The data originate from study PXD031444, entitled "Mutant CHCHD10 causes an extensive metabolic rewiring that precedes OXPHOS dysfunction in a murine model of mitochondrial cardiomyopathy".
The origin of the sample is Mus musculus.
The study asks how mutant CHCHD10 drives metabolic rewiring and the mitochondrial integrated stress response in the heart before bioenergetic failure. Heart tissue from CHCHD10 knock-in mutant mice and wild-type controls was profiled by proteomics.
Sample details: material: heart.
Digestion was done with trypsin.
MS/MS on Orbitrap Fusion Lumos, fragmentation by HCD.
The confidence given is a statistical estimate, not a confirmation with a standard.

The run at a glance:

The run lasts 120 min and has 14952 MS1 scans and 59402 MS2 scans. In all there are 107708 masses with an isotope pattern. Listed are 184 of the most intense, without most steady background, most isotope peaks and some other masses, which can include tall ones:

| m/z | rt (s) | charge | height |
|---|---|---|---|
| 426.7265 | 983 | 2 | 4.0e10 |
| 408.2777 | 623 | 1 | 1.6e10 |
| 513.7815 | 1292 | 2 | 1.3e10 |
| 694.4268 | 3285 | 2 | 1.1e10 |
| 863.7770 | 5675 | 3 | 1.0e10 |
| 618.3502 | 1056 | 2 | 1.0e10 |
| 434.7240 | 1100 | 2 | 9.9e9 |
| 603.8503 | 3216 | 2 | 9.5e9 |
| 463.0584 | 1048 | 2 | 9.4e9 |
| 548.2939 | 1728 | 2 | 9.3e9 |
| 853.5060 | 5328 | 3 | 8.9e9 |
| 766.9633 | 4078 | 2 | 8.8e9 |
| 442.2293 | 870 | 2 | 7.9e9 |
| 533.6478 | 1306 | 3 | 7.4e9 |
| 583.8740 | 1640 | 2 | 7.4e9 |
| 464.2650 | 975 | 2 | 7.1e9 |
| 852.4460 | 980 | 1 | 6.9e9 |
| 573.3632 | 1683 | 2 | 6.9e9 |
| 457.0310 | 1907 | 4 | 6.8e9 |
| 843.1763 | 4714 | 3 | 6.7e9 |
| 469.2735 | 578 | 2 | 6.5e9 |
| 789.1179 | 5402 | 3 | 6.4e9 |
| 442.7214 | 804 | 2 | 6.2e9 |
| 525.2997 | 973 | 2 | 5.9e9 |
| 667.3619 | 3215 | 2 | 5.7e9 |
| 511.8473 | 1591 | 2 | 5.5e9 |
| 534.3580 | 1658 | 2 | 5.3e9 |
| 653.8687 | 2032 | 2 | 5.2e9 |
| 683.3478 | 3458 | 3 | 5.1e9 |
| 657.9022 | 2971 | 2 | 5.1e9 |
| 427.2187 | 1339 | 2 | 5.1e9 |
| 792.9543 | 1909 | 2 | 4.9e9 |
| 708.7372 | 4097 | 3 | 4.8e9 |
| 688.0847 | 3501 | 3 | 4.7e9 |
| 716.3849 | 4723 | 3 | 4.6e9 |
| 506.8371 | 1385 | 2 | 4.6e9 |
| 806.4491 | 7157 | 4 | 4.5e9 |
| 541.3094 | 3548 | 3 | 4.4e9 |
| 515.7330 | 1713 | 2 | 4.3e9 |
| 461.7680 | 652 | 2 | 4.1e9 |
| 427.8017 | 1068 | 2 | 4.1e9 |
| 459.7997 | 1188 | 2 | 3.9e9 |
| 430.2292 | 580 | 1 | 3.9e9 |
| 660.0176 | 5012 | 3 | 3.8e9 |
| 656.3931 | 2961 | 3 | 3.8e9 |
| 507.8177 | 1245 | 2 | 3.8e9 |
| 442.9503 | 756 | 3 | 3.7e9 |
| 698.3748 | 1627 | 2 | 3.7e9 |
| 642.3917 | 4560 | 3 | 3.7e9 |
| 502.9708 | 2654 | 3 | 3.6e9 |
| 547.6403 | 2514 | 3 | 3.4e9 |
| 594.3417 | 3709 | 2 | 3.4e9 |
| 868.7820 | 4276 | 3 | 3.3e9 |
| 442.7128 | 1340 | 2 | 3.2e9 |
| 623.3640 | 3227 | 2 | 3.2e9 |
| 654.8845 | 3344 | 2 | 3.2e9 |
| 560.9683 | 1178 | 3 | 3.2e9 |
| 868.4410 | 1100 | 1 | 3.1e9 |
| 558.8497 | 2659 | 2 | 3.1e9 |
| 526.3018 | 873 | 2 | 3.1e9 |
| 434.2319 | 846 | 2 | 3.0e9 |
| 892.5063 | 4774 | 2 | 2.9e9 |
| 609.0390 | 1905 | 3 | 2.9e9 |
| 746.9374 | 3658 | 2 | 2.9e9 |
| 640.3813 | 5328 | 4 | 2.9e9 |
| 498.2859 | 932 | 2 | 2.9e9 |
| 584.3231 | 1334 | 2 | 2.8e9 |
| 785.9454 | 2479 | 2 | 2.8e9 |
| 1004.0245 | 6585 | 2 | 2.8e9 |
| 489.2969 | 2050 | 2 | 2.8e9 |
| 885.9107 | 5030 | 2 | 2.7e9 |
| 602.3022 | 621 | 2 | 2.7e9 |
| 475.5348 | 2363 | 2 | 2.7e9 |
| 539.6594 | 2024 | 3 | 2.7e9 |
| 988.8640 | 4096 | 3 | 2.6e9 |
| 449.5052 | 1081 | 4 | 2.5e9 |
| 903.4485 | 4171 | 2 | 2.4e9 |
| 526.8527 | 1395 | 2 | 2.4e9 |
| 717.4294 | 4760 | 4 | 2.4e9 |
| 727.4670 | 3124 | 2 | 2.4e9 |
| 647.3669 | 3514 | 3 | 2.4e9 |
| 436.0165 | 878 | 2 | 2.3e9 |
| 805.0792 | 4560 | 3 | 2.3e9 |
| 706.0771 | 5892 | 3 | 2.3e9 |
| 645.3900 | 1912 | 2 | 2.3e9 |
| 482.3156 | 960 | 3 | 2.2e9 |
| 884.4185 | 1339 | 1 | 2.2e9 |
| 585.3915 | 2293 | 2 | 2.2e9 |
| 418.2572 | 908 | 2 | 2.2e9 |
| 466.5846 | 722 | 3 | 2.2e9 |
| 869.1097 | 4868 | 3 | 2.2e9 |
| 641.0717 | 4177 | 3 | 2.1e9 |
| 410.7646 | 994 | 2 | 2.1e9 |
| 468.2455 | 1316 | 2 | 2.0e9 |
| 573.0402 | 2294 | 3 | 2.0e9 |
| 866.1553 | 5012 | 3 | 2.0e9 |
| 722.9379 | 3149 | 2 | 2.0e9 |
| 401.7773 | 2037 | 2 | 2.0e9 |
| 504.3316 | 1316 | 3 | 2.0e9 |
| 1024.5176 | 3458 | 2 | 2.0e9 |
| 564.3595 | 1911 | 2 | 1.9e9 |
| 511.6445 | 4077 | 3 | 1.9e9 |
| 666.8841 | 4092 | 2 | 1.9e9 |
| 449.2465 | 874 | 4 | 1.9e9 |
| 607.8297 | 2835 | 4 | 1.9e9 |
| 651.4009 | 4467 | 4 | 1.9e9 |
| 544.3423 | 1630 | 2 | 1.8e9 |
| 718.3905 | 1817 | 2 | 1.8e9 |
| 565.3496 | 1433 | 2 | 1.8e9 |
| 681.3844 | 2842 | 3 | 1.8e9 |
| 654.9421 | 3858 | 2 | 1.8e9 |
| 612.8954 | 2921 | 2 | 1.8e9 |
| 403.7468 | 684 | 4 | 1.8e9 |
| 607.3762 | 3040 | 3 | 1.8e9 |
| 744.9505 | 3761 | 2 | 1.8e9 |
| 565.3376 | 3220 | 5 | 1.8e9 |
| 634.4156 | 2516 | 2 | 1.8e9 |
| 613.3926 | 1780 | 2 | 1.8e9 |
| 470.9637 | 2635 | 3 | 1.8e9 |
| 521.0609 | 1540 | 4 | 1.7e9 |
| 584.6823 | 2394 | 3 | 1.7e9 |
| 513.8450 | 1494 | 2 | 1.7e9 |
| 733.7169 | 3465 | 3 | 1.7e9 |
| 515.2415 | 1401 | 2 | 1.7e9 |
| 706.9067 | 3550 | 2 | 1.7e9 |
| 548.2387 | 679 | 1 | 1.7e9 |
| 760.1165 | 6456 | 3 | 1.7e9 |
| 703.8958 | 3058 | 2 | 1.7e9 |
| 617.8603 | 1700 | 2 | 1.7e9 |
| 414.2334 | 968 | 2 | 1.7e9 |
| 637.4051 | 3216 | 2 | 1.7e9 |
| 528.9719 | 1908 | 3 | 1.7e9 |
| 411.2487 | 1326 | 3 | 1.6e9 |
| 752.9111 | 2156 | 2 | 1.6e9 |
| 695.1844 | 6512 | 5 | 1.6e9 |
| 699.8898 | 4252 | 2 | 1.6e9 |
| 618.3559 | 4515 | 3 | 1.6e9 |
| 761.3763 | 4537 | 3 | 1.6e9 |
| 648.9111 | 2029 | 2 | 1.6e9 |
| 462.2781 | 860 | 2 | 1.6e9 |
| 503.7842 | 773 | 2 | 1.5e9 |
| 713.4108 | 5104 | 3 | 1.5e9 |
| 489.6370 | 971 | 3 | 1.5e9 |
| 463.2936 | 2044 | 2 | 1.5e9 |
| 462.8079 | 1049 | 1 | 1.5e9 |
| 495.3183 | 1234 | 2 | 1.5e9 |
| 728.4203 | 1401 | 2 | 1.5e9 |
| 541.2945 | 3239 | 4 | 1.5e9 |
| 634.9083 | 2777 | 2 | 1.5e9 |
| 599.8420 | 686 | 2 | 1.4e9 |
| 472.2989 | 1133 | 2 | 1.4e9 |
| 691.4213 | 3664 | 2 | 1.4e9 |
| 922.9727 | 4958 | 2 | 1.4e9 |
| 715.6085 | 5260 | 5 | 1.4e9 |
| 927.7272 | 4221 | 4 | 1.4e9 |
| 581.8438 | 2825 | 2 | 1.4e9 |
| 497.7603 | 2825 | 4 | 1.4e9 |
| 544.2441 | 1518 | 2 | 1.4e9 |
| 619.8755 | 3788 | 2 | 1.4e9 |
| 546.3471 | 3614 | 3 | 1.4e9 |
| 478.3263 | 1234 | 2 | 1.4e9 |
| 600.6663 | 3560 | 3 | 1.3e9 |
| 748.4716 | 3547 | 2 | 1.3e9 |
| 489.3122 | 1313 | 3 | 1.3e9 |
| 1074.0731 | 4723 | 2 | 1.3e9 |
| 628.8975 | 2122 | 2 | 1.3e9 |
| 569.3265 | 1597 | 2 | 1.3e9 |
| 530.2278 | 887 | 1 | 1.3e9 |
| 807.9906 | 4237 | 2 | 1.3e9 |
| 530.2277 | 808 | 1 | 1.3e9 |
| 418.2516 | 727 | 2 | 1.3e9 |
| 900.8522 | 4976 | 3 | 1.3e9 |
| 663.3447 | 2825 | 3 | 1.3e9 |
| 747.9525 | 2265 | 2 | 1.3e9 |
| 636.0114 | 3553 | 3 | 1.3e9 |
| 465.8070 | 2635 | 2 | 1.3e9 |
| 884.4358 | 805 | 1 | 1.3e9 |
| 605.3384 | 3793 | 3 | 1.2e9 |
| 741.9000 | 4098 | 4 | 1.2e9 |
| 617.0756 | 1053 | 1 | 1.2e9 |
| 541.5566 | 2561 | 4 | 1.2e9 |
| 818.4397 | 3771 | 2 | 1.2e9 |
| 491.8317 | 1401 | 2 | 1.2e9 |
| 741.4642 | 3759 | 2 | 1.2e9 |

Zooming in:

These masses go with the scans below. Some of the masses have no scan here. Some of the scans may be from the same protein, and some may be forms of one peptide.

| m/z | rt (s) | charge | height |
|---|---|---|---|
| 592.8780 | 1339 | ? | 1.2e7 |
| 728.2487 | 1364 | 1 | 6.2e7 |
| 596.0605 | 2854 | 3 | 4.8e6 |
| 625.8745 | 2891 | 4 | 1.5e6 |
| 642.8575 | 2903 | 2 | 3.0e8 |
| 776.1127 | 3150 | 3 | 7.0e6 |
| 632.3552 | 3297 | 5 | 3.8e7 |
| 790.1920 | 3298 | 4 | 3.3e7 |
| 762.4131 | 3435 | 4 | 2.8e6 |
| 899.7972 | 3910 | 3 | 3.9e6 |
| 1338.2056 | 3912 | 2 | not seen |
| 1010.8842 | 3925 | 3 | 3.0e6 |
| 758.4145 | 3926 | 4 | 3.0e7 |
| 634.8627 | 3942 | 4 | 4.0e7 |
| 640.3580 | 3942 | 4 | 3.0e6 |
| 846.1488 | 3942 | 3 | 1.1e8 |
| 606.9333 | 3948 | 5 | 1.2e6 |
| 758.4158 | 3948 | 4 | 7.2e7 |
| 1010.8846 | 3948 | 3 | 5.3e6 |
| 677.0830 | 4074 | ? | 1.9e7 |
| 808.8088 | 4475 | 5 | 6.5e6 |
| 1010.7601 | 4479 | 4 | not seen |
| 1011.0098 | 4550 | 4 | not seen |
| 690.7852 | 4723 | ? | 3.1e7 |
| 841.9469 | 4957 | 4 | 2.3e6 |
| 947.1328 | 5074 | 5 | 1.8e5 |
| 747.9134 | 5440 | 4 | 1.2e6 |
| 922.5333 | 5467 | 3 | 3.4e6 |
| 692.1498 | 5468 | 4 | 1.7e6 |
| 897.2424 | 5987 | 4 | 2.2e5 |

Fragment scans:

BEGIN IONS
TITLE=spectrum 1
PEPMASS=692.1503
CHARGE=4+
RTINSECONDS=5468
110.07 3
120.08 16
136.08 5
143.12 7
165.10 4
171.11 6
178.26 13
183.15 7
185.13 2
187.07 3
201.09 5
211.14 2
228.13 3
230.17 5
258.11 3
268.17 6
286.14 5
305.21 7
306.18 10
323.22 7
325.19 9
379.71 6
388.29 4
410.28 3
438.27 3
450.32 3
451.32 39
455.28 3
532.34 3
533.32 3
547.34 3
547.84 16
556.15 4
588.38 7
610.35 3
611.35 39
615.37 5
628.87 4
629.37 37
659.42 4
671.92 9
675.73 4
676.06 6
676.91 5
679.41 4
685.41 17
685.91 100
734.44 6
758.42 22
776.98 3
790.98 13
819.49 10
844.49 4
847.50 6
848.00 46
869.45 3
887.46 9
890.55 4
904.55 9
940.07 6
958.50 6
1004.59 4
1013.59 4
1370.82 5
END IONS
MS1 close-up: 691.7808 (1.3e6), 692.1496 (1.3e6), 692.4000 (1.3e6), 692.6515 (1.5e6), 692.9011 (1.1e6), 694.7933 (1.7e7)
What each peak is:
685.91 b6^2
848.00 b10^2
611.35 y2
451.32 y1
629.37 b5^2
758.42 y3
120.08 immonium F
547.84 b4^2
790.98 b8^2
306.18 y2^2
819.49 b9^2
325.19 internal PIGG
887.46 y4
904.55 b11^2
305.21 intact tag
183.15 internal LP-28
143.12 internal IG-28
379.71 y3^2
940.07 b12^2
268.17 internal PIG
958.50 y5
734.44 b7^2
171.11 internal IG
676.91 b6-18^2
1370.82 b6
201.09 internal AE
136.08 immonium Y
1004.59 b13^2
533.32 b2
869.45 y4-18
228.13 internal IGG
438.27 internal PIGGL
211.14 internal LP
185.13 internal LA
Rank 1: [TMTpro]-LDK[TMTpro]EYLPIGGLAEFC[Carbamidomethyl]K[TMTpro]
ID confidence: secure
Source protein: Aspartate aminotransferase, mitochondrial (Got2, P05202)

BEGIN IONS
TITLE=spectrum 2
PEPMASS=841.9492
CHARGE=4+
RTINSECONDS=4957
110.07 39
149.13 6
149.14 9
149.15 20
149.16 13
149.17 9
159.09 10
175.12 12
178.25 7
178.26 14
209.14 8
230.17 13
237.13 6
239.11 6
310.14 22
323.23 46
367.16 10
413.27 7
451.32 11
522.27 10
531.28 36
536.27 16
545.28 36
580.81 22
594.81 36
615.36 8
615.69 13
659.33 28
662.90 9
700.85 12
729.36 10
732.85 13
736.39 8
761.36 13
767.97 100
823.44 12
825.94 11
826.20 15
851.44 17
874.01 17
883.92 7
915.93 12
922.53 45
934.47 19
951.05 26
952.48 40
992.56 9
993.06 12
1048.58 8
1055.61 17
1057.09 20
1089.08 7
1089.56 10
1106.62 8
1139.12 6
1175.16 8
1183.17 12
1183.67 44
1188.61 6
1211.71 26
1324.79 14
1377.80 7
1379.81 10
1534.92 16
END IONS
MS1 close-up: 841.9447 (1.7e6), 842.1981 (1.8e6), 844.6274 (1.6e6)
What each peak is:
767.97 y11^2
922.53 y14^2
952.48 b5
110.07 immonium H
594.81 b7^2
545.28 b6^2
659.33 b8^2
951.05 y15^2
1211.71 y8
310.14 internal PPD
1057.09 y17-64^2
934.47 b5-18
851.44 b4
874.01 y13^2
1055.61 y6
536.27 b6-18^2
1534.92 y11
826.20 parent-64^4 isotope
1324.79 y9
761.36 b10^2
732.85 b9^2
615.69 y14^3 isotope
915.93 b13^2
823.44 a4
175.12 y1
825.94 parent-64^4
159.09 immonium W
367.16 internal GPPD
662.90 y9^2
615.36 y14^3
209.14 internal HV-28
1089.08 y17^2
413.27 y4^2
237.13 internal HV
1188.61 b7
239.11 internal TH
Rank 1: [TMTpro]-SSWWTHVEM[Oxidation]GPPDPILGVTEAFK[TMTpro]R
ID confidence: secure
Source protein: Aspartate aminotransferase, mitochondrial (Got2, P05202)

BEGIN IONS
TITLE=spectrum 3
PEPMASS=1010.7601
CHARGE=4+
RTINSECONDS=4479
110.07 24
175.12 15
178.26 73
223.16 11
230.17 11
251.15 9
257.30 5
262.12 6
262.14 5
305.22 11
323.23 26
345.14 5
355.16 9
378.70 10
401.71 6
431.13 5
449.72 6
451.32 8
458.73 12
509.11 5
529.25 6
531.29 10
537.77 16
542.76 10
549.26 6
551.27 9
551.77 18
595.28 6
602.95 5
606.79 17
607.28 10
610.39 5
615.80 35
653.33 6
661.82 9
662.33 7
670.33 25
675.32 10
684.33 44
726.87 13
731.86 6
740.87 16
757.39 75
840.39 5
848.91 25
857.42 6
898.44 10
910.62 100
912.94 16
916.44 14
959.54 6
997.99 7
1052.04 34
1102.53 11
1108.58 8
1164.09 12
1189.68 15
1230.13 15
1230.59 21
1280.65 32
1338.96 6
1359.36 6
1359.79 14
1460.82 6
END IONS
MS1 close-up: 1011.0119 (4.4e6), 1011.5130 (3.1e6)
What each peak is:
757.39 y6
684.33 b9^2
615.80 b8^2
1052.04 y15^2
1280.65 y19^2
848.91 b12^2
110.07 immonium H
1230.59 b8
551.77 b7^2
606.79 b8-18^2
740.87 b10^2
912.94 b13^2
175.12 y1
1230.13 y18^2
1189.68 y7
1359.79 y9
916.44 b6
458.73 b6^2
1164.09 y17-17^2
305.22 intact tag
1102.53 b7
223.16 internal HI-28
607.28 b8-17^2
675.32 b9-18^2
542.76 b7-18^2
531.29 y4
898.44 b6-18
355.16 internal PEQ
251.15 internal HI
1108.58 y16^2
997.99 b15^2
731.86 b10-18^2
449.72 b6-18^2
401.71 b5^2
840.39 b12-17^2
345.14 internal TDQ
Rank 1: [TMTpro]-EGSSHNWQHITDQIGMFC[Carbamidomethyl]FTGLK[TMTpro]PEQVER
ID confidence: secure
Source protein: Aspartate aminotransferase, mitochondrial (Got2, P05202)

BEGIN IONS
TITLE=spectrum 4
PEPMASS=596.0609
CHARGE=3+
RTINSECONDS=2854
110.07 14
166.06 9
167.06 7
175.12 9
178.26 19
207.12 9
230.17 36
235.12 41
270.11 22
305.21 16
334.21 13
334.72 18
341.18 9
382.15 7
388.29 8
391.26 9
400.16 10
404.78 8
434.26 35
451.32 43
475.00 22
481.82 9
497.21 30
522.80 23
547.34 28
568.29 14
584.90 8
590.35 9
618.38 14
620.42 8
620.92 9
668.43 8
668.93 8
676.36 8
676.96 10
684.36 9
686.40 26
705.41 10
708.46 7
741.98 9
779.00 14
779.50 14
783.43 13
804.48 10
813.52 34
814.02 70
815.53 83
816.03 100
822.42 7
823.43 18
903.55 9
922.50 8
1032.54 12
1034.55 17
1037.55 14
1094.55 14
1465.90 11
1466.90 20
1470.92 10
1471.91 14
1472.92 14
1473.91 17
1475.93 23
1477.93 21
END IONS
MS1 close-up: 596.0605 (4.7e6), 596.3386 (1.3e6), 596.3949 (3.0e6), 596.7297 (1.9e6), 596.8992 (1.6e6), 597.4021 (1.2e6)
What each peak is:
451.32 y1
434.26 b1
547.34 b2
305.21 intact tag
618.38 b3
676.96 y7^2
804.48 b5
705.41 b4
620.92 y6^2 isotope
903.55 b6
668.93 b7^2 isotope
584.90 y5^2
620.42 y6^2
668.43 b7^2
Rank 1: [TMTpro]-EIASVVK[TMTpro]K[TMTpro]
ID confidence: secure
Source protein: Aspartate aminotransferase, mitochondrial (Got2, P05202)

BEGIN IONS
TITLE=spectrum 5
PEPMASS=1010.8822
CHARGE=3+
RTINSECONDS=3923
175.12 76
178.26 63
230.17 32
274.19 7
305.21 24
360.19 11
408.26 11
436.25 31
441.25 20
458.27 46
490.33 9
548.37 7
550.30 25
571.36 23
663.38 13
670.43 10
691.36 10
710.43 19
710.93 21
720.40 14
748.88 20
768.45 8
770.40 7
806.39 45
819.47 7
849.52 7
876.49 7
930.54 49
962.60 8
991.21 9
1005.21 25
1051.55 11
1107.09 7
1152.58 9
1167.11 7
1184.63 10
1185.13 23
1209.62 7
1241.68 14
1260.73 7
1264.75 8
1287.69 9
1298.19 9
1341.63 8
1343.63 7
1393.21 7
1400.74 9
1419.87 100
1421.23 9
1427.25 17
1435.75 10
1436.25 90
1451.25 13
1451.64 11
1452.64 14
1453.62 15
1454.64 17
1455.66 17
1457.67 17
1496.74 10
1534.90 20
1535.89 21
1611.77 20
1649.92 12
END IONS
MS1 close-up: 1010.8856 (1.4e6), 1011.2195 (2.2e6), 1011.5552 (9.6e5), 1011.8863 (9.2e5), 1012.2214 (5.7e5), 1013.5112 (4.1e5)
What each peak is:
1419.87 y10
175.12 y1
930.54 y8
458.27 y4
806.39 b12^2
436.25 b1
550.30 b2
1005.21 parent-17^3
305.21 intact tag
571.36 y5
1185.13 y19^2 isotope
710.93 y10^2 isotope
1535.89 y11 isotope
441.25 y4-17
1534.90 y11
1611.77 b12
748.88 b11^2
710.43 y10^2
720.40 b4
663.38 b3
1649.92 y12
408.26 a1
360.19 internal PYV
1496.74 b11
670.43 y6
1184.63 y19^2
691.36 b10^2
1298.19 y21^2
490.33 internal GK[TMTpro]
819.47 b5
274.19 y2
876.49 b6
Rank 1: [TMTpro]-MNLGVGAYRDDN[Deamidated]GK[TMTpro]PYVLPSVR
ID confidence: secure
Source protein: Aspartate aminotransferase, mitochondrial (Got2, P05202)

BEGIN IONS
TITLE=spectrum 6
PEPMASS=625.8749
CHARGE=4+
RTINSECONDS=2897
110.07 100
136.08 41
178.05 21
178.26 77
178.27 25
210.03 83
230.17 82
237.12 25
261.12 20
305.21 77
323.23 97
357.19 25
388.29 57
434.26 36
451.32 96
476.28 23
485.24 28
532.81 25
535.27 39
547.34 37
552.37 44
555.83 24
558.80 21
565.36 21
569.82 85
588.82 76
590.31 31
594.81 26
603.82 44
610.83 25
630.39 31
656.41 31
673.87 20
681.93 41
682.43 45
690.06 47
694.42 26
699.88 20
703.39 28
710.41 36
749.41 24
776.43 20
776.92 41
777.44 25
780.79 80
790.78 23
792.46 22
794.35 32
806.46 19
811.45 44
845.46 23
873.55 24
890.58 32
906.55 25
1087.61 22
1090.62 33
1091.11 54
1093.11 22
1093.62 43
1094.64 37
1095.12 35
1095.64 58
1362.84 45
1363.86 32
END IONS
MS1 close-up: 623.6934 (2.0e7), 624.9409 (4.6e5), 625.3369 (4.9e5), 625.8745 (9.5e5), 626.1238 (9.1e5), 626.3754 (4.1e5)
What each peak is:
451.32 y1
569.82 b5^2
305.21 intact tag
1362.84 y9
682.43 y9^2 isotope
136.08 immonium Y
681.93 y9^2
535.27 b2
890.58 y5
694.42 y13^3
873.55 y5-17
749.41 b8^2
699.88 b7^2
Rank 1: [TMTpro]-DDNGK[TMTpro]PYVLPSVRK[TMTpro]
ID confidence: secure
Source protein: Aspartate aminotransferase, mitochondrial (Got2, P05202)

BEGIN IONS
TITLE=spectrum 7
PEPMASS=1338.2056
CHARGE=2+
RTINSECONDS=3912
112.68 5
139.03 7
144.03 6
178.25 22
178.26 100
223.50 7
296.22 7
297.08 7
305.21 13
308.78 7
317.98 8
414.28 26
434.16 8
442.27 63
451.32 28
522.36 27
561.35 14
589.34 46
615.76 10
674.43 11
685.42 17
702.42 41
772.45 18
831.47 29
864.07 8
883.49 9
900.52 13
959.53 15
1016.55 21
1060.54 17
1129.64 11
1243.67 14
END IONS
What each peak is:
442.27 b1
589.34 b2
702.42 b3
831.47 b4
451.32 y1
522.36 y2
414.28 a1
1016.55 b6
772.45 y4
685.42 y3
1060.54 y6
959.53 b5
1243.67 b8
561.35 a2
900.52 y5
305.21 intact tag
1129.64 b7
674.43 a3
883.49 y5-17
Rank 1: [TMTpro]-HFIEQGINVC[Carbamidomethyl]LC[Carbamidomethyl]QSYAK[TMTpro]
ID confidence: secure
Source protein: Aspartate aminotransferase, mitochondrial (Got2, P05202)

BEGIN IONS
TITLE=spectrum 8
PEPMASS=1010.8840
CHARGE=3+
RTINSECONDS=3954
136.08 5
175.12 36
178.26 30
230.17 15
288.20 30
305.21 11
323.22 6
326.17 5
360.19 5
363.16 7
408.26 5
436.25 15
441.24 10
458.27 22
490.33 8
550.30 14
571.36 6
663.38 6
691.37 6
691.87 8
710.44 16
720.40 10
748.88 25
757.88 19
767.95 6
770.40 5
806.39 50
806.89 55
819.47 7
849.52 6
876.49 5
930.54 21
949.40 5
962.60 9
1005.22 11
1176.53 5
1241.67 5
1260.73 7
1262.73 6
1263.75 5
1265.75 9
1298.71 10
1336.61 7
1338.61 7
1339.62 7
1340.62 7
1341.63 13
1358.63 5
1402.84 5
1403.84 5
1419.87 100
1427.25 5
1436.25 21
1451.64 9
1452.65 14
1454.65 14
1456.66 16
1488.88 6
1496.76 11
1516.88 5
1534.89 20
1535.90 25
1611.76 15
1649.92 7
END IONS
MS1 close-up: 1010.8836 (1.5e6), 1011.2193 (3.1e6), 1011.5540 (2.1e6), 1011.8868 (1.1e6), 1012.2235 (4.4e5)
Same precursor as scan 5. The peaks in common include that scan's y1, y4, y5, y8, y10, y10^2, y11 and y12.
What each peak is:
1419.87 y10
806.89 b12^2 isotope
806.39 b12^2
175.12 y1
1535.90 y11 isotope
748.88 b11^2
458.27 y4
930.54 y8
1534.89 y11
710.44 y10^2
1611.76 b12
436.25 b1
550.30 b2
305.21 intact tag
1496.76 b11
720.40 b4
441.24 y4-17
490.33 internal GK[TMTpro]
691.87 b10^2 isotope
1649.92 y12
819.47 b5
691.37 b10^2
571.36 y5
663.38 b3
767.95 y11^2
136.08 immonium Y
1403.84 y10-17 isotope
1516.88 y11-18
408.26 a1
1402.84 y10-17
876.49 b6
360.19 internal PYV
Rank 1: [TMTpro]-MNLGVGAYRDDN[Deamidated]GK[TMTpro]PYVLPSVR
ID confidence: secure
Source protein: Aspartate aminotransferase, mitochondrial (Got2, P05202)

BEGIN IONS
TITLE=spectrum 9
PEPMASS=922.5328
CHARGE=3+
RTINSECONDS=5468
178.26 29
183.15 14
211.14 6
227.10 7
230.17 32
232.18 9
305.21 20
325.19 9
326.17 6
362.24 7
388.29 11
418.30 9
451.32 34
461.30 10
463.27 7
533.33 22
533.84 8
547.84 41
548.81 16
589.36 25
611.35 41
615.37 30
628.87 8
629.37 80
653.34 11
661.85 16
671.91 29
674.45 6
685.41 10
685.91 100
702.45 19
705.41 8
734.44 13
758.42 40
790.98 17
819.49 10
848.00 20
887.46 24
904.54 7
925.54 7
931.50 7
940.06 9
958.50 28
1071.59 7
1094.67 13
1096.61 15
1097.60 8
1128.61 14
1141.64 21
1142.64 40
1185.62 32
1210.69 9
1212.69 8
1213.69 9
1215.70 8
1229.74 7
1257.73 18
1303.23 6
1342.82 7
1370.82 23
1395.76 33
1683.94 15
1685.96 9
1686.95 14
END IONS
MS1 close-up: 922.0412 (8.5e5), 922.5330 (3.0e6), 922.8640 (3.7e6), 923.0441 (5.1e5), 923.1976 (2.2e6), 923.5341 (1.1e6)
The same neutral mass as scan 1, in a different charge state and at about the same time. Recurring here: that scan's b10^2, b11^2, b12^2, y1, y2, y3, y4 and y5.
What each peak is:
685.91 b6^2
629.37 b5^2
547.84 b4^2
611.35 y2
758.42 y3
451.32 y1
1395.76 y10
1185.62 y8
958.50 y5
887.46 y4
1370.82 b6
533.33 b2
305.21 intact tag
848.00 b10^2
1257.73 b5
790.98 b8^2
183.15 internal LP-28
1128.61 y7
734.44 b7^2
1094.67 b4
819.49 b9^2
940.06 b12^2
418.30 b1
325.19 internal PIGG
1342.82 a6
904.54 b11^2
1229.74 a5
1071.59 y6
211.14 internal LP
Rank 1: [TMTpro]-LDK[TMTpro]EYLPIGGLAEFC[Carbamidomethyl]K[TMTpro]
ID confidence: secure
Source protein: Aspartate aminotransferase, mitochondrial (Got2, P05202)

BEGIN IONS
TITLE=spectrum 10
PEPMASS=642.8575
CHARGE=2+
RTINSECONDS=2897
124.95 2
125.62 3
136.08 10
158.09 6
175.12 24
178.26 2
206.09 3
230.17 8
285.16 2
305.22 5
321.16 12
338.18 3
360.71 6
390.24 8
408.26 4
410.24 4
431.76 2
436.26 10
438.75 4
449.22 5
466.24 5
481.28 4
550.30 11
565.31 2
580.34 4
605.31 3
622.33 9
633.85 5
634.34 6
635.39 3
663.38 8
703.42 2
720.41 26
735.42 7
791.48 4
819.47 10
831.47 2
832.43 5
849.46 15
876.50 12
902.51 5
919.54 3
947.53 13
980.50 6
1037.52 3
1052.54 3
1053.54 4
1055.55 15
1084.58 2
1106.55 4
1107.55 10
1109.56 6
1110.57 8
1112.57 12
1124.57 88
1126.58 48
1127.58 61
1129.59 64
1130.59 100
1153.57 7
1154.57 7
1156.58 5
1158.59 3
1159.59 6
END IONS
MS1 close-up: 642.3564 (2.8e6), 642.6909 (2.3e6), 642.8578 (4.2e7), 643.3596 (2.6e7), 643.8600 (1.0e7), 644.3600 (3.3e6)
Compared with scan 5, the neutral mass is about 1745.92 Da lighter. Shared peaks include scan 5's b1, b2, b3, b4, b5, b6 and y1.
What each peak is:
720.41 b4
175.12 y1
849.46 y8
947.53 b7
321.16 y2-17
876.50 b6
550.30 b2
436.26 b1
819.47 b5
136.08 immonium Y
622.33 y6
663.38 b3
735.42 y7
634.34 parent-17^2
158.09 y1-17
449.22 y4-17
466.24 y4
832.43 y8-17
305.22 intact tag
633.85 parent-18^2
408.26 a1
791.48 a5
605.31 y6-17
635.39 a3
338.18 y2
919.54 a7
285.16 internal NLG
565.31 y5
Rank 1: [TMTpro]-MNLGVGAYR
ID confidence: secure
Source protein: Aspartate aminotransferase, mitochondrial (Got2, P05202)

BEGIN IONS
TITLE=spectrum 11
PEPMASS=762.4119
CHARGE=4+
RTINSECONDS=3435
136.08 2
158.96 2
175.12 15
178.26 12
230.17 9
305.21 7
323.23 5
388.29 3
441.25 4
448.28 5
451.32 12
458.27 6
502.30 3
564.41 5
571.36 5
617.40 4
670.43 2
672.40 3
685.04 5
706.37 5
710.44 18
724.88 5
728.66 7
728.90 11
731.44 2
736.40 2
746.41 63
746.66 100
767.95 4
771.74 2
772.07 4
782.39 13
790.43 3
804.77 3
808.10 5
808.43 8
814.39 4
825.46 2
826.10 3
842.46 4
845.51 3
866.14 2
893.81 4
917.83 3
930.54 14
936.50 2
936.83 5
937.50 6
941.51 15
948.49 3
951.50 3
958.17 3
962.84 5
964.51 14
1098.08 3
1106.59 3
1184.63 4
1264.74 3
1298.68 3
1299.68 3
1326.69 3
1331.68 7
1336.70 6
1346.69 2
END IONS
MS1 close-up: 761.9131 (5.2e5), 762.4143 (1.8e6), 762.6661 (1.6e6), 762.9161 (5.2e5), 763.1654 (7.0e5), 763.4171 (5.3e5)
Relative to scan 8, this peptide measures about 15.99 Da heavier. The peaks in common include scan 8's y1, y4, y5, y8, y10^2 and y11^2. Shifted by that mass, divided by the ion's charge: that scan's b4 to 736.40, b12^2 to 814.39.
What each peak is:
746.66 parent-64^4 isotope
746.41 parent-64^4
710.44 y10^2
175.12 y1
930.54 y8
305.21 intact tag
458.27 y4
706.37 b14^3
571.36 y5
441.25 y4-17
1184.63 y19^2
767.95 y11^2
814.39 b12^2
672.40 b4-64
1098.08 y17-17^2
1106.59 y17^2
826.10 b17^3
502.30 b2-64
136.08 immonium Y
736.40 b4
825.46 y12^2
670.43 y6
Rank 1: [TMTpro]-M[Oxidation]NLGVGAYRDDN[Deamidated]GK[TMTpro]PYVLPSVR
ID confidence: secure
Source protein: Aspartate aminotransferase, mitochondrial (Got2, P05202)

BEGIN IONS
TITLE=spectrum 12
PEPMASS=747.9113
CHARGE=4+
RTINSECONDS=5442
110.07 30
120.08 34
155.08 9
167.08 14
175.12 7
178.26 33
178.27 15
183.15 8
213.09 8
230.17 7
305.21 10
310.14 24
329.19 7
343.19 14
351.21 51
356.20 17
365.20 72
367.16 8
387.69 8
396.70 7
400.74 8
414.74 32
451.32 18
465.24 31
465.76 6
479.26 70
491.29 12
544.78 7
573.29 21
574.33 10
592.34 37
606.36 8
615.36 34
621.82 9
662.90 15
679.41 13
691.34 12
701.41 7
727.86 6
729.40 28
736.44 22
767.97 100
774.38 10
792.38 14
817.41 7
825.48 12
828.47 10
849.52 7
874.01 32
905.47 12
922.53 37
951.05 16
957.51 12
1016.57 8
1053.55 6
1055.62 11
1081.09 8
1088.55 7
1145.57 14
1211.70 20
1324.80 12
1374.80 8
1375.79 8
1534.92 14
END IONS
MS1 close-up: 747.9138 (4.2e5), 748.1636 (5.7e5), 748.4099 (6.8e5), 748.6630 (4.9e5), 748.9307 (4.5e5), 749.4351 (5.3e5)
Relative to scan 2, this peptide measures about 376.15 Da lighter. Shared peaks include that scan's y9, y9^2, y11, y11^2, y13^2, y14^2, y14^3 and y15^2. Moved by the same mass, divided by the ion's charge: that scan's b9^2 to 544.78 (b6^2 here), b10^2 to 573.29 (b7^2 here), b13^2 to 727.86 (b10^2 here).
What each peak is:
767.97 y11^2
365.20 b3^2
479.26 b5^2
922.53 y14^2
592.34 b2
120.08 immonium F
615.36 y14^3
874.01 y13^2
414.74 b4^2
110.07 immonium H
729.40 b3
310.14 internal PPD
573.29 b7^2
1211.70 y8
356.20 b3-18^2
951.05 y15^2
662.90 y9^2
1145.57 b7
1534.92 y11
825.48 y12^2
491.29 b1
1324.80 y9
957.51 b5
1055.62 y6
574.33 b2-18
305.21 intact tag
828.47 b4
621.82 b8^2
155.08 internal GP
213.09 internal PD
606.36 y8^2
1016.57 y16^2
367.16 internal GPPD
1081.09 y17^2
175.12 y1
701.41 a3
544.78 b6^2
1088.55 b6
727.86 b10^2
Rank 1: [TMTpro]-WTHVEMGPPDPILGVTEAFK[TMTpro]R
ID confidence: secure
Source protein: Aspartate aminotransferase, mitochondrial (Got2, P05202)

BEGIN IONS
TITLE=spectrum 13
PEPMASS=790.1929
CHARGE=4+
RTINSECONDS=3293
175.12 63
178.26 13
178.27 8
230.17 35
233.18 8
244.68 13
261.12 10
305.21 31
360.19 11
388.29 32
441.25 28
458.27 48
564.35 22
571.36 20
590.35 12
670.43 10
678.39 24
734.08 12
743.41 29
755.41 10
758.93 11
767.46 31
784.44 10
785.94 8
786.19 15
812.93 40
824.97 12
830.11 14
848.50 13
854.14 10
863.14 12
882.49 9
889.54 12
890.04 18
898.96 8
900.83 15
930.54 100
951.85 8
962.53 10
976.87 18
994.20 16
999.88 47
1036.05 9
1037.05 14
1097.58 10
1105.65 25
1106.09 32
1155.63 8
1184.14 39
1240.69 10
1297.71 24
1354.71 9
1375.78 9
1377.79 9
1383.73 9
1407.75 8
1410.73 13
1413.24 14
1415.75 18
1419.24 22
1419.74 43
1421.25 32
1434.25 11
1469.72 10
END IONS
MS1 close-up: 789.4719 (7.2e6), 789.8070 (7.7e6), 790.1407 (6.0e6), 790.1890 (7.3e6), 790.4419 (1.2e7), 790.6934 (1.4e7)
Compared with scan 8, the neutral mass is about 127.11 Da heavier. Recurring here: that scan's y1, y4, y5 and y8.
What each peak is:
930.54 y8
175.12 y1
458.27 y4
812.93 b12^2
1184.14 y19^2
1106.09 y17^2
305.21 intact tag
767.46 y11^2
743.41 b15^3
441.25 y4-17
1297.71 y21^2
678.39 b3
564.35 b2
571.36 y5
900.83 b19^3
786.19 parent-17^4 isotope
830.11 b17^3
848.50 b5
863.14 b18^3
824.97 y12^2
360.19 internal PYV
1097.58 y17-17^2
1240.69 y20^2
670.43 y6
261.12 internal PY
755.41 b11^2
882.49 y13^2
1354.71 y22-17^2
785.94 parent-17^4
1155.63 y18^2
Rank 1: K[TMTpro]MNLGVGAYRDDNGK[TMTpro]PYVLPSVR
ID confidence: secure
Source protein: Aspartate aminotransferase, mitochondrial (Got2, P05202)

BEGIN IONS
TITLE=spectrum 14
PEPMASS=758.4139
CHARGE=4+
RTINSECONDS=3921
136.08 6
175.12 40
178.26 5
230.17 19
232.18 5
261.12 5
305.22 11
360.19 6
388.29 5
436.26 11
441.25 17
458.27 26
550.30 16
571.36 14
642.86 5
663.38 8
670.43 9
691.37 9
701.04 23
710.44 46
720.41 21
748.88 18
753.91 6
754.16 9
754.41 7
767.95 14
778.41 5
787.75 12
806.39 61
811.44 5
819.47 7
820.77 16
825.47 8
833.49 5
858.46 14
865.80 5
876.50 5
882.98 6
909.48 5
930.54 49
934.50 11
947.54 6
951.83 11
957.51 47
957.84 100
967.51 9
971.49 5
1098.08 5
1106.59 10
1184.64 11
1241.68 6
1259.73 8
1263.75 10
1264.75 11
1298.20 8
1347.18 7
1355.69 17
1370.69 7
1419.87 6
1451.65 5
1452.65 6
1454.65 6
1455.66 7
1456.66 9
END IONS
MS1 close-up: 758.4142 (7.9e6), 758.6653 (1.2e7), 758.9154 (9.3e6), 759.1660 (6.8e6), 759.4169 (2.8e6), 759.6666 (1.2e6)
Same neutral mass as scan 5, in a different charge state and at about the same time. Shared peaks include that scan's y4, y5, y6, y8, y10, y10^2, y19^2 and y21^2.
What each peak is:
806.39 b12^2
930.54 y8
710.44 y10^2
175.12 y1
458.27 y4
701.04 b14^3
720.41 b4
748.88 b11^2
441.25 y4-17
820.77 b17^3
550.30 b2
767.95 y11^2
571.36 y5
858.46 b18^3
787.75 b16^3
1184.64 y19^2
305.22 intact tag
436.26 b1
1106.59 y17^2
691.37 b10^2
754.16 parent-17^4
670.43 y6
1298.20 y21^2
663.38 b3
825.47 y12^2
819.47 b5
754.41 parent-17^4 isotope
753.91 parent-18^4
136.08 immonium Y
882.98 y13^2
1419.87 y10
360.19 internal PYV
947.54 b7
261.12 internal PY
1098.08 y17-17^2
865.80 y21^3
833.49 y7
876.50 b6
Rank 1: [TMTpro]-MNLGVGAYRDDN[Deamidated]GK[TMTpro]PYVLPSVR
ID confidence: secure
Source protein: Aspartate aminotransferase, mitochondrial (Got2, P05202)

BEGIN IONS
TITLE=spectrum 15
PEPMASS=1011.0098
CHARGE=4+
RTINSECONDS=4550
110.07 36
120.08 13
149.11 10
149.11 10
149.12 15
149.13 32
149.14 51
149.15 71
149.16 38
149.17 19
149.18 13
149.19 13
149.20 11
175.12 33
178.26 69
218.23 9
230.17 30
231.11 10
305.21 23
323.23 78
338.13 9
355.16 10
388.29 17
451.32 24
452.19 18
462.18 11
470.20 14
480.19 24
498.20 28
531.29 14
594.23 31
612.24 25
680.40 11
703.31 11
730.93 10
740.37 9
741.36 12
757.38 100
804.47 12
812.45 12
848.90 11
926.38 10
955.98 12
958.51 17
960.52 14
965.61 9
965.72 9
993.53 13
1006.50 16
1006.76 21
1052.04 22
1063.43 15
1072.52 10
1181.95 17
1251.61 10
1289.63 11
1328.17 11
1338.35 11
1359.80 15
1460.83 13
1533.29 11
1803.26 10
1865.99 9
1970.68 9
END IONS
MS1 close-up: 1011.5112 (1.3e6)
What each peak is:
757.38 y6
110.07 immonium H
175.12 y1
305.21 intact tag
1052.04 y15^2
1006.76 parent-17^4 isotope
1006.50 parent-17^4
1359.80 y9
531.29 y4
1460.83 y10
120.08 immonium F
804.47 y11^2
741.36 y6-17 isotope
848.90 b12^2
680.40 y9^2
1328.17 y20-18^2
730.93 y10^2
355.16 internal PEQ
740.37 y6-17
Rank 1: [TMTpro]-EGSSHNWQHITDQIGMFC[Carbamidomethyl]FTGLK[TMTpro]PEQVER picked at isotope +1
ID confidence: probable
Source protein: Aspartate aminotransferase, mitochondrial (Got2, P05202)

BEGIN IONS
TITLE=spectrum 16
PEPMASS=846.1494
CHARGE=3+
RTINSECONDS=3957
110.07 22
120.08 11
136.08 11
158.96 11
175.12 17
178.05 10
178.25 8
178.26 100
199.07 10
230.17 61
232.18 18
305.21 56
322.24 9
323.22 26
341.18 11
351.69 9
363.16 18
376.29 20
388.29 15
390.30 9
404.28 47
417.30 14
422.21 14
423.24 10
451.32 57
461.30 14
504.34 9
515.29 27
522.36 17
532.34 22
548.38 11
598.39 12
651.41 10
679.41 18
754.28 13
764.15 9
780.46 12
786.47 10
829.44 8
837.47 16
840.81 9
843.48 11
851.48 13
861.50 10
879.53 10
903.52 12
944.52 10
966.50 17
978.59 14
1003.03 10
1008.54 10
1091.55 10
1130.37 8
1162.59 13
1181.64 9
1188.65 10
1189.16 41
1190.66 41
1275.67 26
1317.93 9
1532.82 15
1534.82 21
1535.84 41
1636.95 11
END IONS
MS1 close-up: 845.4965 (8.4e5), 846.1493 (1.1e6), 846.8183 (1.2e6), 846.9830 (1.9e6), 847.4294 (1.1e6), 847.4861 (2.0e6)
What each peak is:
451.32 y1
305.21 intact tag
404.28 b1
532.34 b3
376.29 a1
679.41 b4
966.50 y6
522.36 y2
978.59 b7
461.30 b2
851.48 y5
780.46 b5
120.08 immonium F
843.48 b10^2
879.53 b6
651.41 y3
504.34 a3
829.44 y9^2
Rank 1: [TMTpro]-VGAFTVVC[Carbamidomethyl]K[TMTpro]DAEEAK[TMTpro]
ID confidence: secure
Source protein: Aspartate aminotransferase, mitochondrial (Got2, P05202)

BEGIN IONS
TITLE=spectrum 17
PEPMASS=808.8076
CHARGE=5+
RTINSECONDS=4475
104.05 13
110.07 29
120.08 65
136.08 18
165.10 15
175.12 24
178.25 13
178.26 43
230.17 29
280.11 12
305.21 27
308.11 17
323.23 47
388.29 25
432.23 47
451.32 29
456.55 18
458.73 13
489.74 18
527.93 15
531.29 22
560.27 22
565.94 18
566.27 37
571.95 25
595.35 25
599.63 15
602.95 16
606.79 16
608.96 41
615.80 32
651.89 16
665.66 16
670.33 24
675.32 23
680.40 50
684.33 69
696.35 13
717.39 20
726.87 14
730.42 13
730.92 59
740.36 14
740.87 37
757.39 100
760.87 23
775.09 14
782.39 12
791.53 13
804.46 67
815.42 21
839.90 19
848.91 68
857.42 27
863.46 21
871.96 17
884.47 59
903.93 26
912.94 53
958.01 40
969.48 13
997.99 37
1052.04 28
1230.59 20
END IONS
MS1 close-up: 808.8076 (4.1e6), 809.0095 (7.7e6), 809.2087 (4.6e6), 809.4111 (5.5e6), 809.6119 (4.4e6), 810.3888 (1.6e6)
Same neutral mass as scan 3, in a different charge state and at about the same time. Shared peaks include scan 3's b10^2, b12^2, b13^2, b15^2, y1, y4, y6 and y15^2.
What each peak is:
757.39 y6
684.33 b9^2
848.91 b12^2
804.46 y11^2
120.08 immonium F
884.47 y12^2
730.92 y10^2
912.94 b13^2
680.40 y9^2
608.96 b13^3
958.01 y13^2
740.87 b10^2
997.99 b15^2
566.27 b12^3
615.80 b8^2
110.07 immonium H
1052.04 y15^2
305.21 intact tag
903.93 b13-18^2
595.35 y7^2
175.12 y1
675.32 b9-18^2
531.29 y4
1230.59 b8
839.90 b12-18^2
456.55 b9^3
308.11 internal FC[Carbamidomethyl]
606.79 b8-18^2
665.66 b15^3
651.89 y8^2
527.93 b11^3
740.36 y6-17
969.48 b14^2
104.05 immonium M
458.73 b6^2
280.11 internal FC[Carbamidomethyl]-28
782.39 b11-18^2
Rank 1: [TMTpro]-EGSSHNWQHITDQIGMFC[Carbamidomethyl]FTGLK[TMTpro]PEQVER
ID confidence: secure
Source protein: Aspartate aminotransferase, mitochondrial (Got2, P05202)

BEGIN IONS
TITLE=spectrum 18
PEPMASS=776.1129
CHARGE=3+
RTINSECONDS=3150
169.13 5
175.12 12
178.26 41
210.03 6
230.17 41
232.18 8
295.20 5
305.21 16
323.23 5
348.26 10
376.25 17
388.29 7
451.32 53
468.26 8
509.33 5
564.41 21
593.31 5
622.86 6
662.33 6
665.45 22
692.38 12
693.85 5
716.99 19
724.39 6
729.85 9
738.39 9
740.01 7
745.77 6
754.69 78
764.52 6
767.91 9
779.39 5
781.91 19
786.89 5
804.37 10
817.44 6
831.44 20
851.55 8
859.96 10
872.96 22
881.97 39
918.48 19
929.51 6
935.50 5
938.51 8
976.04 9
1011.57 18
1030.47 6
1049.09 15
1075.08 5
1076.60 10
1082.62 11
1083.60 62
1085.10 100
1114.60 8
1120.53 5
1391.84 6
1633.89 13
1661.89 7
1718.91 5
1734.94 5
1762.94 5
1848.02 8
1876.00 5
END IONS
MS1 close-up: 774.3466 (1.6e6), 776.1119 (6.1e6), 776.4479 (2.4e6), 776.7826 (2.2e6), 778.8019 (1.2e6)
What each peak is:
451.32 y1
881.97 b14^2
872.96 b14-18^2
665.45 y3
564.41 y2
831.44 b13^2
781.91 b12^2
918.48 b6-17
376.25 b1
305.21 intact tag
1633.89 a13
692.38 b4
1082.62 y7
348.26 a1
738.39 b11^2
976.04 y15^2
851.55 y5
1114.60 b8-17
938.51 b15^2
1848.02 a15
468.26 b6^2
1661.89 b13
929.51 b15-18^2
764.52 y4
622.86 b9^2
935.50 b6
593.31 b3
1734.94 a14
1762.94 b14
1876.00 b15
Rank 1: [TMTpro]-AC[Carbamidomethyl]GVSRPVIAC[Carbamidomethyl]SVTIK[TMTpro]
ID confidence: secure
Source protein: NHP2-like protein 1 (Snu13, Q9D0T1)

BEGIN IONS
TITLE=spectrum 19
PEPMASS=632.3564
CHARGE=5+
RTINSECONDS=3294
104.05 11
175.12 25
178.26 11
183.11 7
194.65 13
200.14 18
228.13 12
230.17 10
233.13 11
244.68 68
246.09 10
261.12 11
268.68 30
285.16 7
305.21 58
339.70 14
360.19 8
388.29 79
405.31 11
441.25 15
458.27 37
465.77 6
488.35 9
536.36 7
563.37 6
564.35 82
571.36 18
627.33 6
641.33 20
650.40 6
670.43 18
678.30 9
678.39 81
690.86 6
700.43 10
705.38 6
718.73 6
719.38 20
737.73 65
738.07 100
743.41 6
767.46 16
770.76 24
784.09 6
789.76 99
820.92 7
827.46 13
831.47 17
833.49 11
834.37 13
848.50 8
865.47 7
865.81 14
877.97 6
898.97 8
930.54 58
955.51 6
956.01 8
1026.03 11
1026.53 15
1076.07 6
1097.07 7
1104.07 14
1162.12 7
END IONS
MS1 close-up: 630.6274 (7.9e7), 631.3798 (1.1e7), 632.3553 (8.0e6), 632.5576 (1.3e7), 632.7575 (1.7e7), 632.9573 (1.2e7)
Same neutral mass as scan 13, in a different charge state and at about the same time. Shared peaks include scan 13's b5, b15^3, y1, y4, y5, y6, y8 and y11^2.
What each peak is:
738.07 y17^3 isotope
789.76 y19^3
564.35 b2
678.39 b3
737.73 y17^3
930.54 y8
305.21 intact tag
458.27 y4
175.12 y1
770.76 y18^3
200.14 internal NL-28
571.36 y5
670.43 y6
831.47 b5-17
767.46 y11^2
441.25 y4-17
865.81 y21^3 isotope
339.70 b3^2
827.46 y20^3
228.13 internal NL
405.31 a1
261.12 internal PY
233.13 internal PY-28
104.05 immonium M
833.49 y7
246.09 internal MN
848.50 b5
360.19 internal PYV
865.47 y21^3
536.36 a2
285.16 internal NLG
465.77 y8^2
650.40 a3
718.73 y16^3
743.41 b15^3
Rank 1: K[TMTpro]MNLGVGAYRDDNGK[TMTpro]PYVLPSVR
ID confidence: probable
Source protein: Aspartate aminotransferase, mitochondrial (Got2, P05202)

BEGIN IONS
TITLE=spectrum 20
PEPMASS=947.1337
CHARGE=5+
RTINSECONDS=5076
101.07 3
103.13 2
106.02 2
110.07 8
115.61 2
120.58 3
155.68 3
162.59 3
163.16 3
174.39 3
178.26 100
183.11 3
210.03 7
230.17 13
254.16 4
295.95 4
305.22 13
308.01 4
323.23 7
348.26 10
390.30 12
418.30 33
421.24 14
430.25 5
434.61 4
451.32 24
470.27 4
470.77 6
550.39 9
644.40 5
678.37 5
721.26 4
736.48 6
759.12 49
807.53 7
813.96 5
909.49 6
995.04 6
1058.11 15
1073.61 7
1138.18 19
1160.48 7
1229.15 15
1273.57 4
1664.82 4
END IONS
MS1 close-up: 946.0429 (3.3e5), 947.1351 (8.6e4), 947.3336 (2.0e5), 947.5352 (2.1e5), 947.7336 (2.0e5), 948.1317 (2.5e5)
What each peak is:
759.12 y14^3
418.30 b1
451.32 y1
1138.18 y14^2
1229.15 b20^2
305.22 intact tag
390.30 a1
550.39 y2
110.07 immonium H
807.53 y5
736.48 y4
644.40 b3
101.07 immonium Q
Rank 1: [TMTpro]-IPEQSVLLLHAC[Carbamidomethyl]AHNPTGVDPRPEQWK[TMTpro]EIASVVK[TMTpro]
ID confidence: uncertain
Source protein: Aspartate aminotransferase, mitochondrial (Got2, P05202), if the peptide is right

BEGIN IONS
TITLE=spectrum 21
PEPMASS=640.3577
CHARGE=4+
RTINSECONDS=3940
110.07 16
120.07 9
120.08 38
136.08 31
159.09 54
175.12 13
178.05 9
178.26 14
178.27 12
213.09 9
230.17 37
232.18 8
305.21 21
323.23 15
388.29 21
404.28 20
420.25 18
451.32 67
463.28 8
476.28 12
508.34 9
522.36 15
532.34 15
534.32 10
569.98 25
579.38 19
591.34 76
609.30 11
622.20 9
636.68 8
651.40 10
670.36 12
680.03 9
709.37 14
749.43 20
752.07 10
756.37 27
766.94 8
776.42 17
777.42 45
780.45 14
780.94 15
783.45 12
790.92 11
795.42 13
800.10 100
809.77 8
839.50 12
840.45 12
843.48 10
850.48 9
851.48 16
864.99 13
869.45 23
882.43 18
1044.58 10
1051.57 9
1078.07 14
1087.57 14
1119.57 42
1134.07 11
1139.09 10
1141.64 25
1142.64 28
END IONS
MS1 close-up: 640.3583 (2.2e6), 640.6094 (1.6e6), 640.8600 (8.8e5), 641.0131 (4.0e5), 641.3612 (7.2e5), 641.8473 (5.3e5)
Against scan 16, this peptide measures about 21.98 Da heavier. Recurring here: that scan's b1, b3, y1, y2, y3 and y5. Shifted by that mass, divided by the ion's charge: that scan's y9^2 to 840.45.
What each peak is:
451.32 y1
120.08 immonium F
305.21 intact tag
404.28 b1
851.48 y5
532.34 b3
522.36 y2
1078.07 y14^2
840.45 y9^2
790.92 y8^2
651.40 y3
Rank 1: [TMTpro]-VGAFTVVC[Carbamidomethyl]K[TMTpro]DAEEAK[TMTpro] plus a sodium ion in place of a proton (+21.982 Da), site not determined
ID confidence: probable
Source protein: Aspartate aminotransferase, mitochondrial (Got2, P05202)

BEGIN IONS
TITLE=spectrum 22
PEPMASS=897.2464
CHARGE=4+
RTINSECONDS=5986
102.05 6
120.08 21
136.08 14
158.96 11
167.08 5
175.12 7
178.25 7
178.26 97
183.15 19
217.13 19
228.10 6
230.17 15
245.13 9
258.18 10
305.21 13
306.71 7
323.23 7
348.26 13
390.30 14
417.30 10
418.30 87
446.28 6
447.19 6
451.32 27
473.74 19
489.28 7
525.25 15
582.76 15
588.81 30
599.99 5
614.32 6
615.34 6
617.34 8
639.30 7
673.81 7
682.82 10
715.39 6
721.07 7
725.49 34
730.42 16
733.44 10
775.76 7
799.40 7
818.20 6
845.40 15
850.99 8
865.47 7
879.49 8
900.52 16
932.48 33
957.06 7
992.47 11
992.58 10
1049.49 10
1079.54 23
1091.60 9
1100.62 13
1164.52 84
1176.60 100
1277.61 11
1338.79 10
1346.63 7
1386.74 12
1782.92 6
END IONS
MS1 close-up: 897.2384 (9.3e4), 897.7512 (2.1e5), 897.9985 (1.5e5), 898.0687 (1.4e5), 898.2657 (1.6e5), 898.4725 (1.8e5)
What each peak is:
1176.60 y10
418.30 b1
725.49 b4
932.48 y8
588.81 y10^2
1079.54 y9
120.08 immonium F
730.42 y6
900.52 b14^2
390.30 a1
305.21 intact tag
1100.62 b18^2
1386.74 y12
1338.79 b10
992.58 b16^2
245.13 y2-17
617.34 y5
850.99 b13^2
957.06 b15^2
175.12 y1
489.28 y4
447.19 internal PFSD
614.32 internal PSLTSQ
102.05 immonium E
Rank 1: [TMTpro]-LPPLPSLTSQPHQVLASEPIPFSDLQQVSR
ID confidence: secure
Source protein: Ragulator complex protein LAMTOR1 (Lamtor1, Q9CQ22)

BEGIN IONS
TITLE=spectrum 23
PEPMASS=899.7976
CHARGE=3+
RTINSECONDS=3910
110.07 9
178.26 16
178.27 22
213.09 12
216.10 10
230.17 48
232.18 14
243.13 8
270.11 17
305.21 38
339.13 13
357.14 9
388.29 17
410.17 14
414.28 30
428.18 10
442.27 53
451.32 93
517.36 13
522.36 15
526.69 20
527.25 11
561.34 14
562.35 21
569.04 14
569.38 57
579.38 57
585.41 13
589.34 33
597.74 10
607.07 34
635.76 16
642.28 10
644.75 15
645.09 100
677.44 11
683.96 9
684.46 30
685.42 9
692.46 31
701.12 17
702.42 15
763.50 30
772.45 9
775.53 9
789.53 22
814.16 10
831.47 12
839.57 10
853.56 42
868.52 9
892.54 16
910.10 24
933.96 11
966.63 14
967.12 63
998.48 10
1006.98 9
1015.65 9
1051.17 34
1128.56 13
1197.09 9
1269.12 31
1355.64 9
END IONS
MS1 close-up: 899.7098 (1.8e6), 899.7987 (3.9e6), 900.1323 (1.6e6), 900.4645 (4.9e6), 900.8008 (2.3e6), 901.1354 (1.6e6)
What each peak is: none
Rank 1: unidentified

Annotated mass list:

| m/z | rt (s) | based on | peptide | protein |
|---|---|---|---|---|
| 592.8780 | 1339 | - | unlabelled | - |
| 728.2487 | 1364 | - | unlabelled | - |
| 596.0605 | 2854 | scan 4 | [TMTpro]-EIASVVK[TMTpro]K[TMTpro] | Got2 |
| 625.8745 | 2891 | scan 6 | [TMTpro]-DDNGK[TMTpro]PYVLPSVRK[TMTpro] | Got2 |
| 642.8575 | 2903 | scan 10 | [TMTpro]-MNLGVGAYR | Got2 |
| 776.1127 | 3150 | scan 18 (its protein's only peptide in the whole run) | [TMTpro]-AC[Carbamidomethyl]GVSRPVIAC[Carbamidomethyl]SVTIK[TMTpro] | Snu13 (rests on one peptide) |
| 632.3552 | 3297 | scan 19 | K[TMTpro]MNLGVGAYRDDNGK[TMTpro]PYVLPSVR | Got2 |
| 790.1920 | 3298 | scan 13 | K[TMTpro]MNLGVGAYRDDNGK[TMTpro]PYVLPSVR | Got2 |
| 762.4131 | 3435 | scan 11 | [TMTpro]-M[Oxidation]NLGVGAYRDDN[Deamidated]GK[TMTpro]PYVLPSVR | Got2 |
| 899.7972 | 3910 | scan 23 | unlabelled | - |
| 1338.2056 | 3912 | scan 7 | [TMTpro]-HFIEQGINVC[Carbamidomethyl]LC[Carbamidomethyl]QSYAK[TMTpro] | Got2 |
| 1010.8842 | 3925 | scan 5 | [TMTpro]-MNLGVGAYRDDN[Deamidated]GK[TMTpro]PYVLPSVR | Got2 |
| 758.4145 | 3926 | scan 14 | [TMTpro]-MNLGVGAYRDDN[Deamidated]GK[TMTpro]PYVLPSVR | Got2 |
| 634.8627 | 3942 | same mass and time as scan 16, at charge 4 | [TMTpro]-VGAFTVVC[Carbamidomethyl]K[TMTpro]DAEEAK[TMTpro] | Got2 |
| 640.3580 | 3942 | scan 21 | [TMTpro]-VGAFTVVC[Carbamidomethyl]K[TMTpro]DAEEAK[TMTpro] and a sodium ion in place of a proton (+21.982 Da), position not fixed by the fragments | Got2 |
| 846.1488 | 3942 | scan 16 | [TMTpro]-VGAFTVVC[Carbamidomethyl]K[TMTpro]DAEEAK[TMTpro] | Got2 |
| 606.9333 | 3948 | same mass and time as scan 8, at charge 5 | [TMTpro]-MNLGVGAYRDDN[Deamidated]GK[TMTpro]PYVLPSVR | Got2 |
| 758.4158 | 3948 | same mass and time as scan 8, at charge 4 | [TMTpro]-MNLGVGAYRDDN[Deamidated]GK[TMTpro]PYVLPSVR | Got2 |
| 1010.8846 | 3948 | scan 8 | [TMTpro]-MNLGVGAYRDDN[Deamidated]GK[TMTpro]PYVLPSVR | Got2 |
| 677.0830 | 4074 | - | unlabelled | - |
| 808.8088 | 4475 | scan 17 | [TMTpro]-EGSSHNWQHITDQIGMFC[Carbamidomethyl]FTGLK[TMTpro]PEQVER | Got2 |
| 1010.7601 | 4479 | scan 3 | [TMTpro]-EGSSHNWQHITDQIGMFC[Carbamidomethyl]FTGLK[TMTpro]PEQVER | Got2 |
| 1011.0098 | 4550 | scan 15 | [TMTpro]-EGSSHNWQHITDQIGMFC[Carbamidomethyl]FTGLK[TMTpro]PEQVER picked at isotope +1 | Got2 |
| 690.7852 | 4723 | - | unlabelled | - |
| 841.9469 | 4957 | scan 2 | [TMTpro]-SSWWTHVEM[Oxidation]GPPDPILGVTEAFK[TMTpro]R | Got2 |
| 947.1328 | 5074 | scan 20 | [TMTpro]-IPEQSVLLLHAC[Carbamidomethyl]AHNPTGVDPRPEQWK[TMTpro]EIASVVK[TMTpro] (uncertain) | Got2, if the peptide is right |
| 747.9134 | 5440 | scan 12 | [TMTpro]-WTHVEMGPPDPILGVTEAFK[TMTpro]R | Got2 |
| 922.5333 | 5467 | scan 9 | [TMTpro]-LDK[TMTpro]EYLPIGGLAEFC[Carbamidomethyl]K[TMTpro] | Got2 |
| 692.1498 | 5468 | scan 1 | [TMTpro]-LDK[TMTpro]EYLPIGGLAEFC[Carbamidomethyl]K[TMTpro] | Got2 |
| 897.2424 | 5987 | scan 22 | [TMTpro]-LPPLPSLTSQPHQVLASEPIPFSDLQQVSR | Lamtor1 |

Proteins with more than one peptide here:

- Scans 1, 2, 3, 4, 5, 6, 7, 8, 9, 10, 11, 12, 13, 14, 15, 16, 17, 19 and 21: 11 peptides of Aspartate aminotransferase, mitochondrial (Got2, P05202). These scans cover residues 30-53, 59-82, 92-107, 228-235, 263-279, 288-302 and 365-393 of its 430 residues. Scan 20 may belong here too.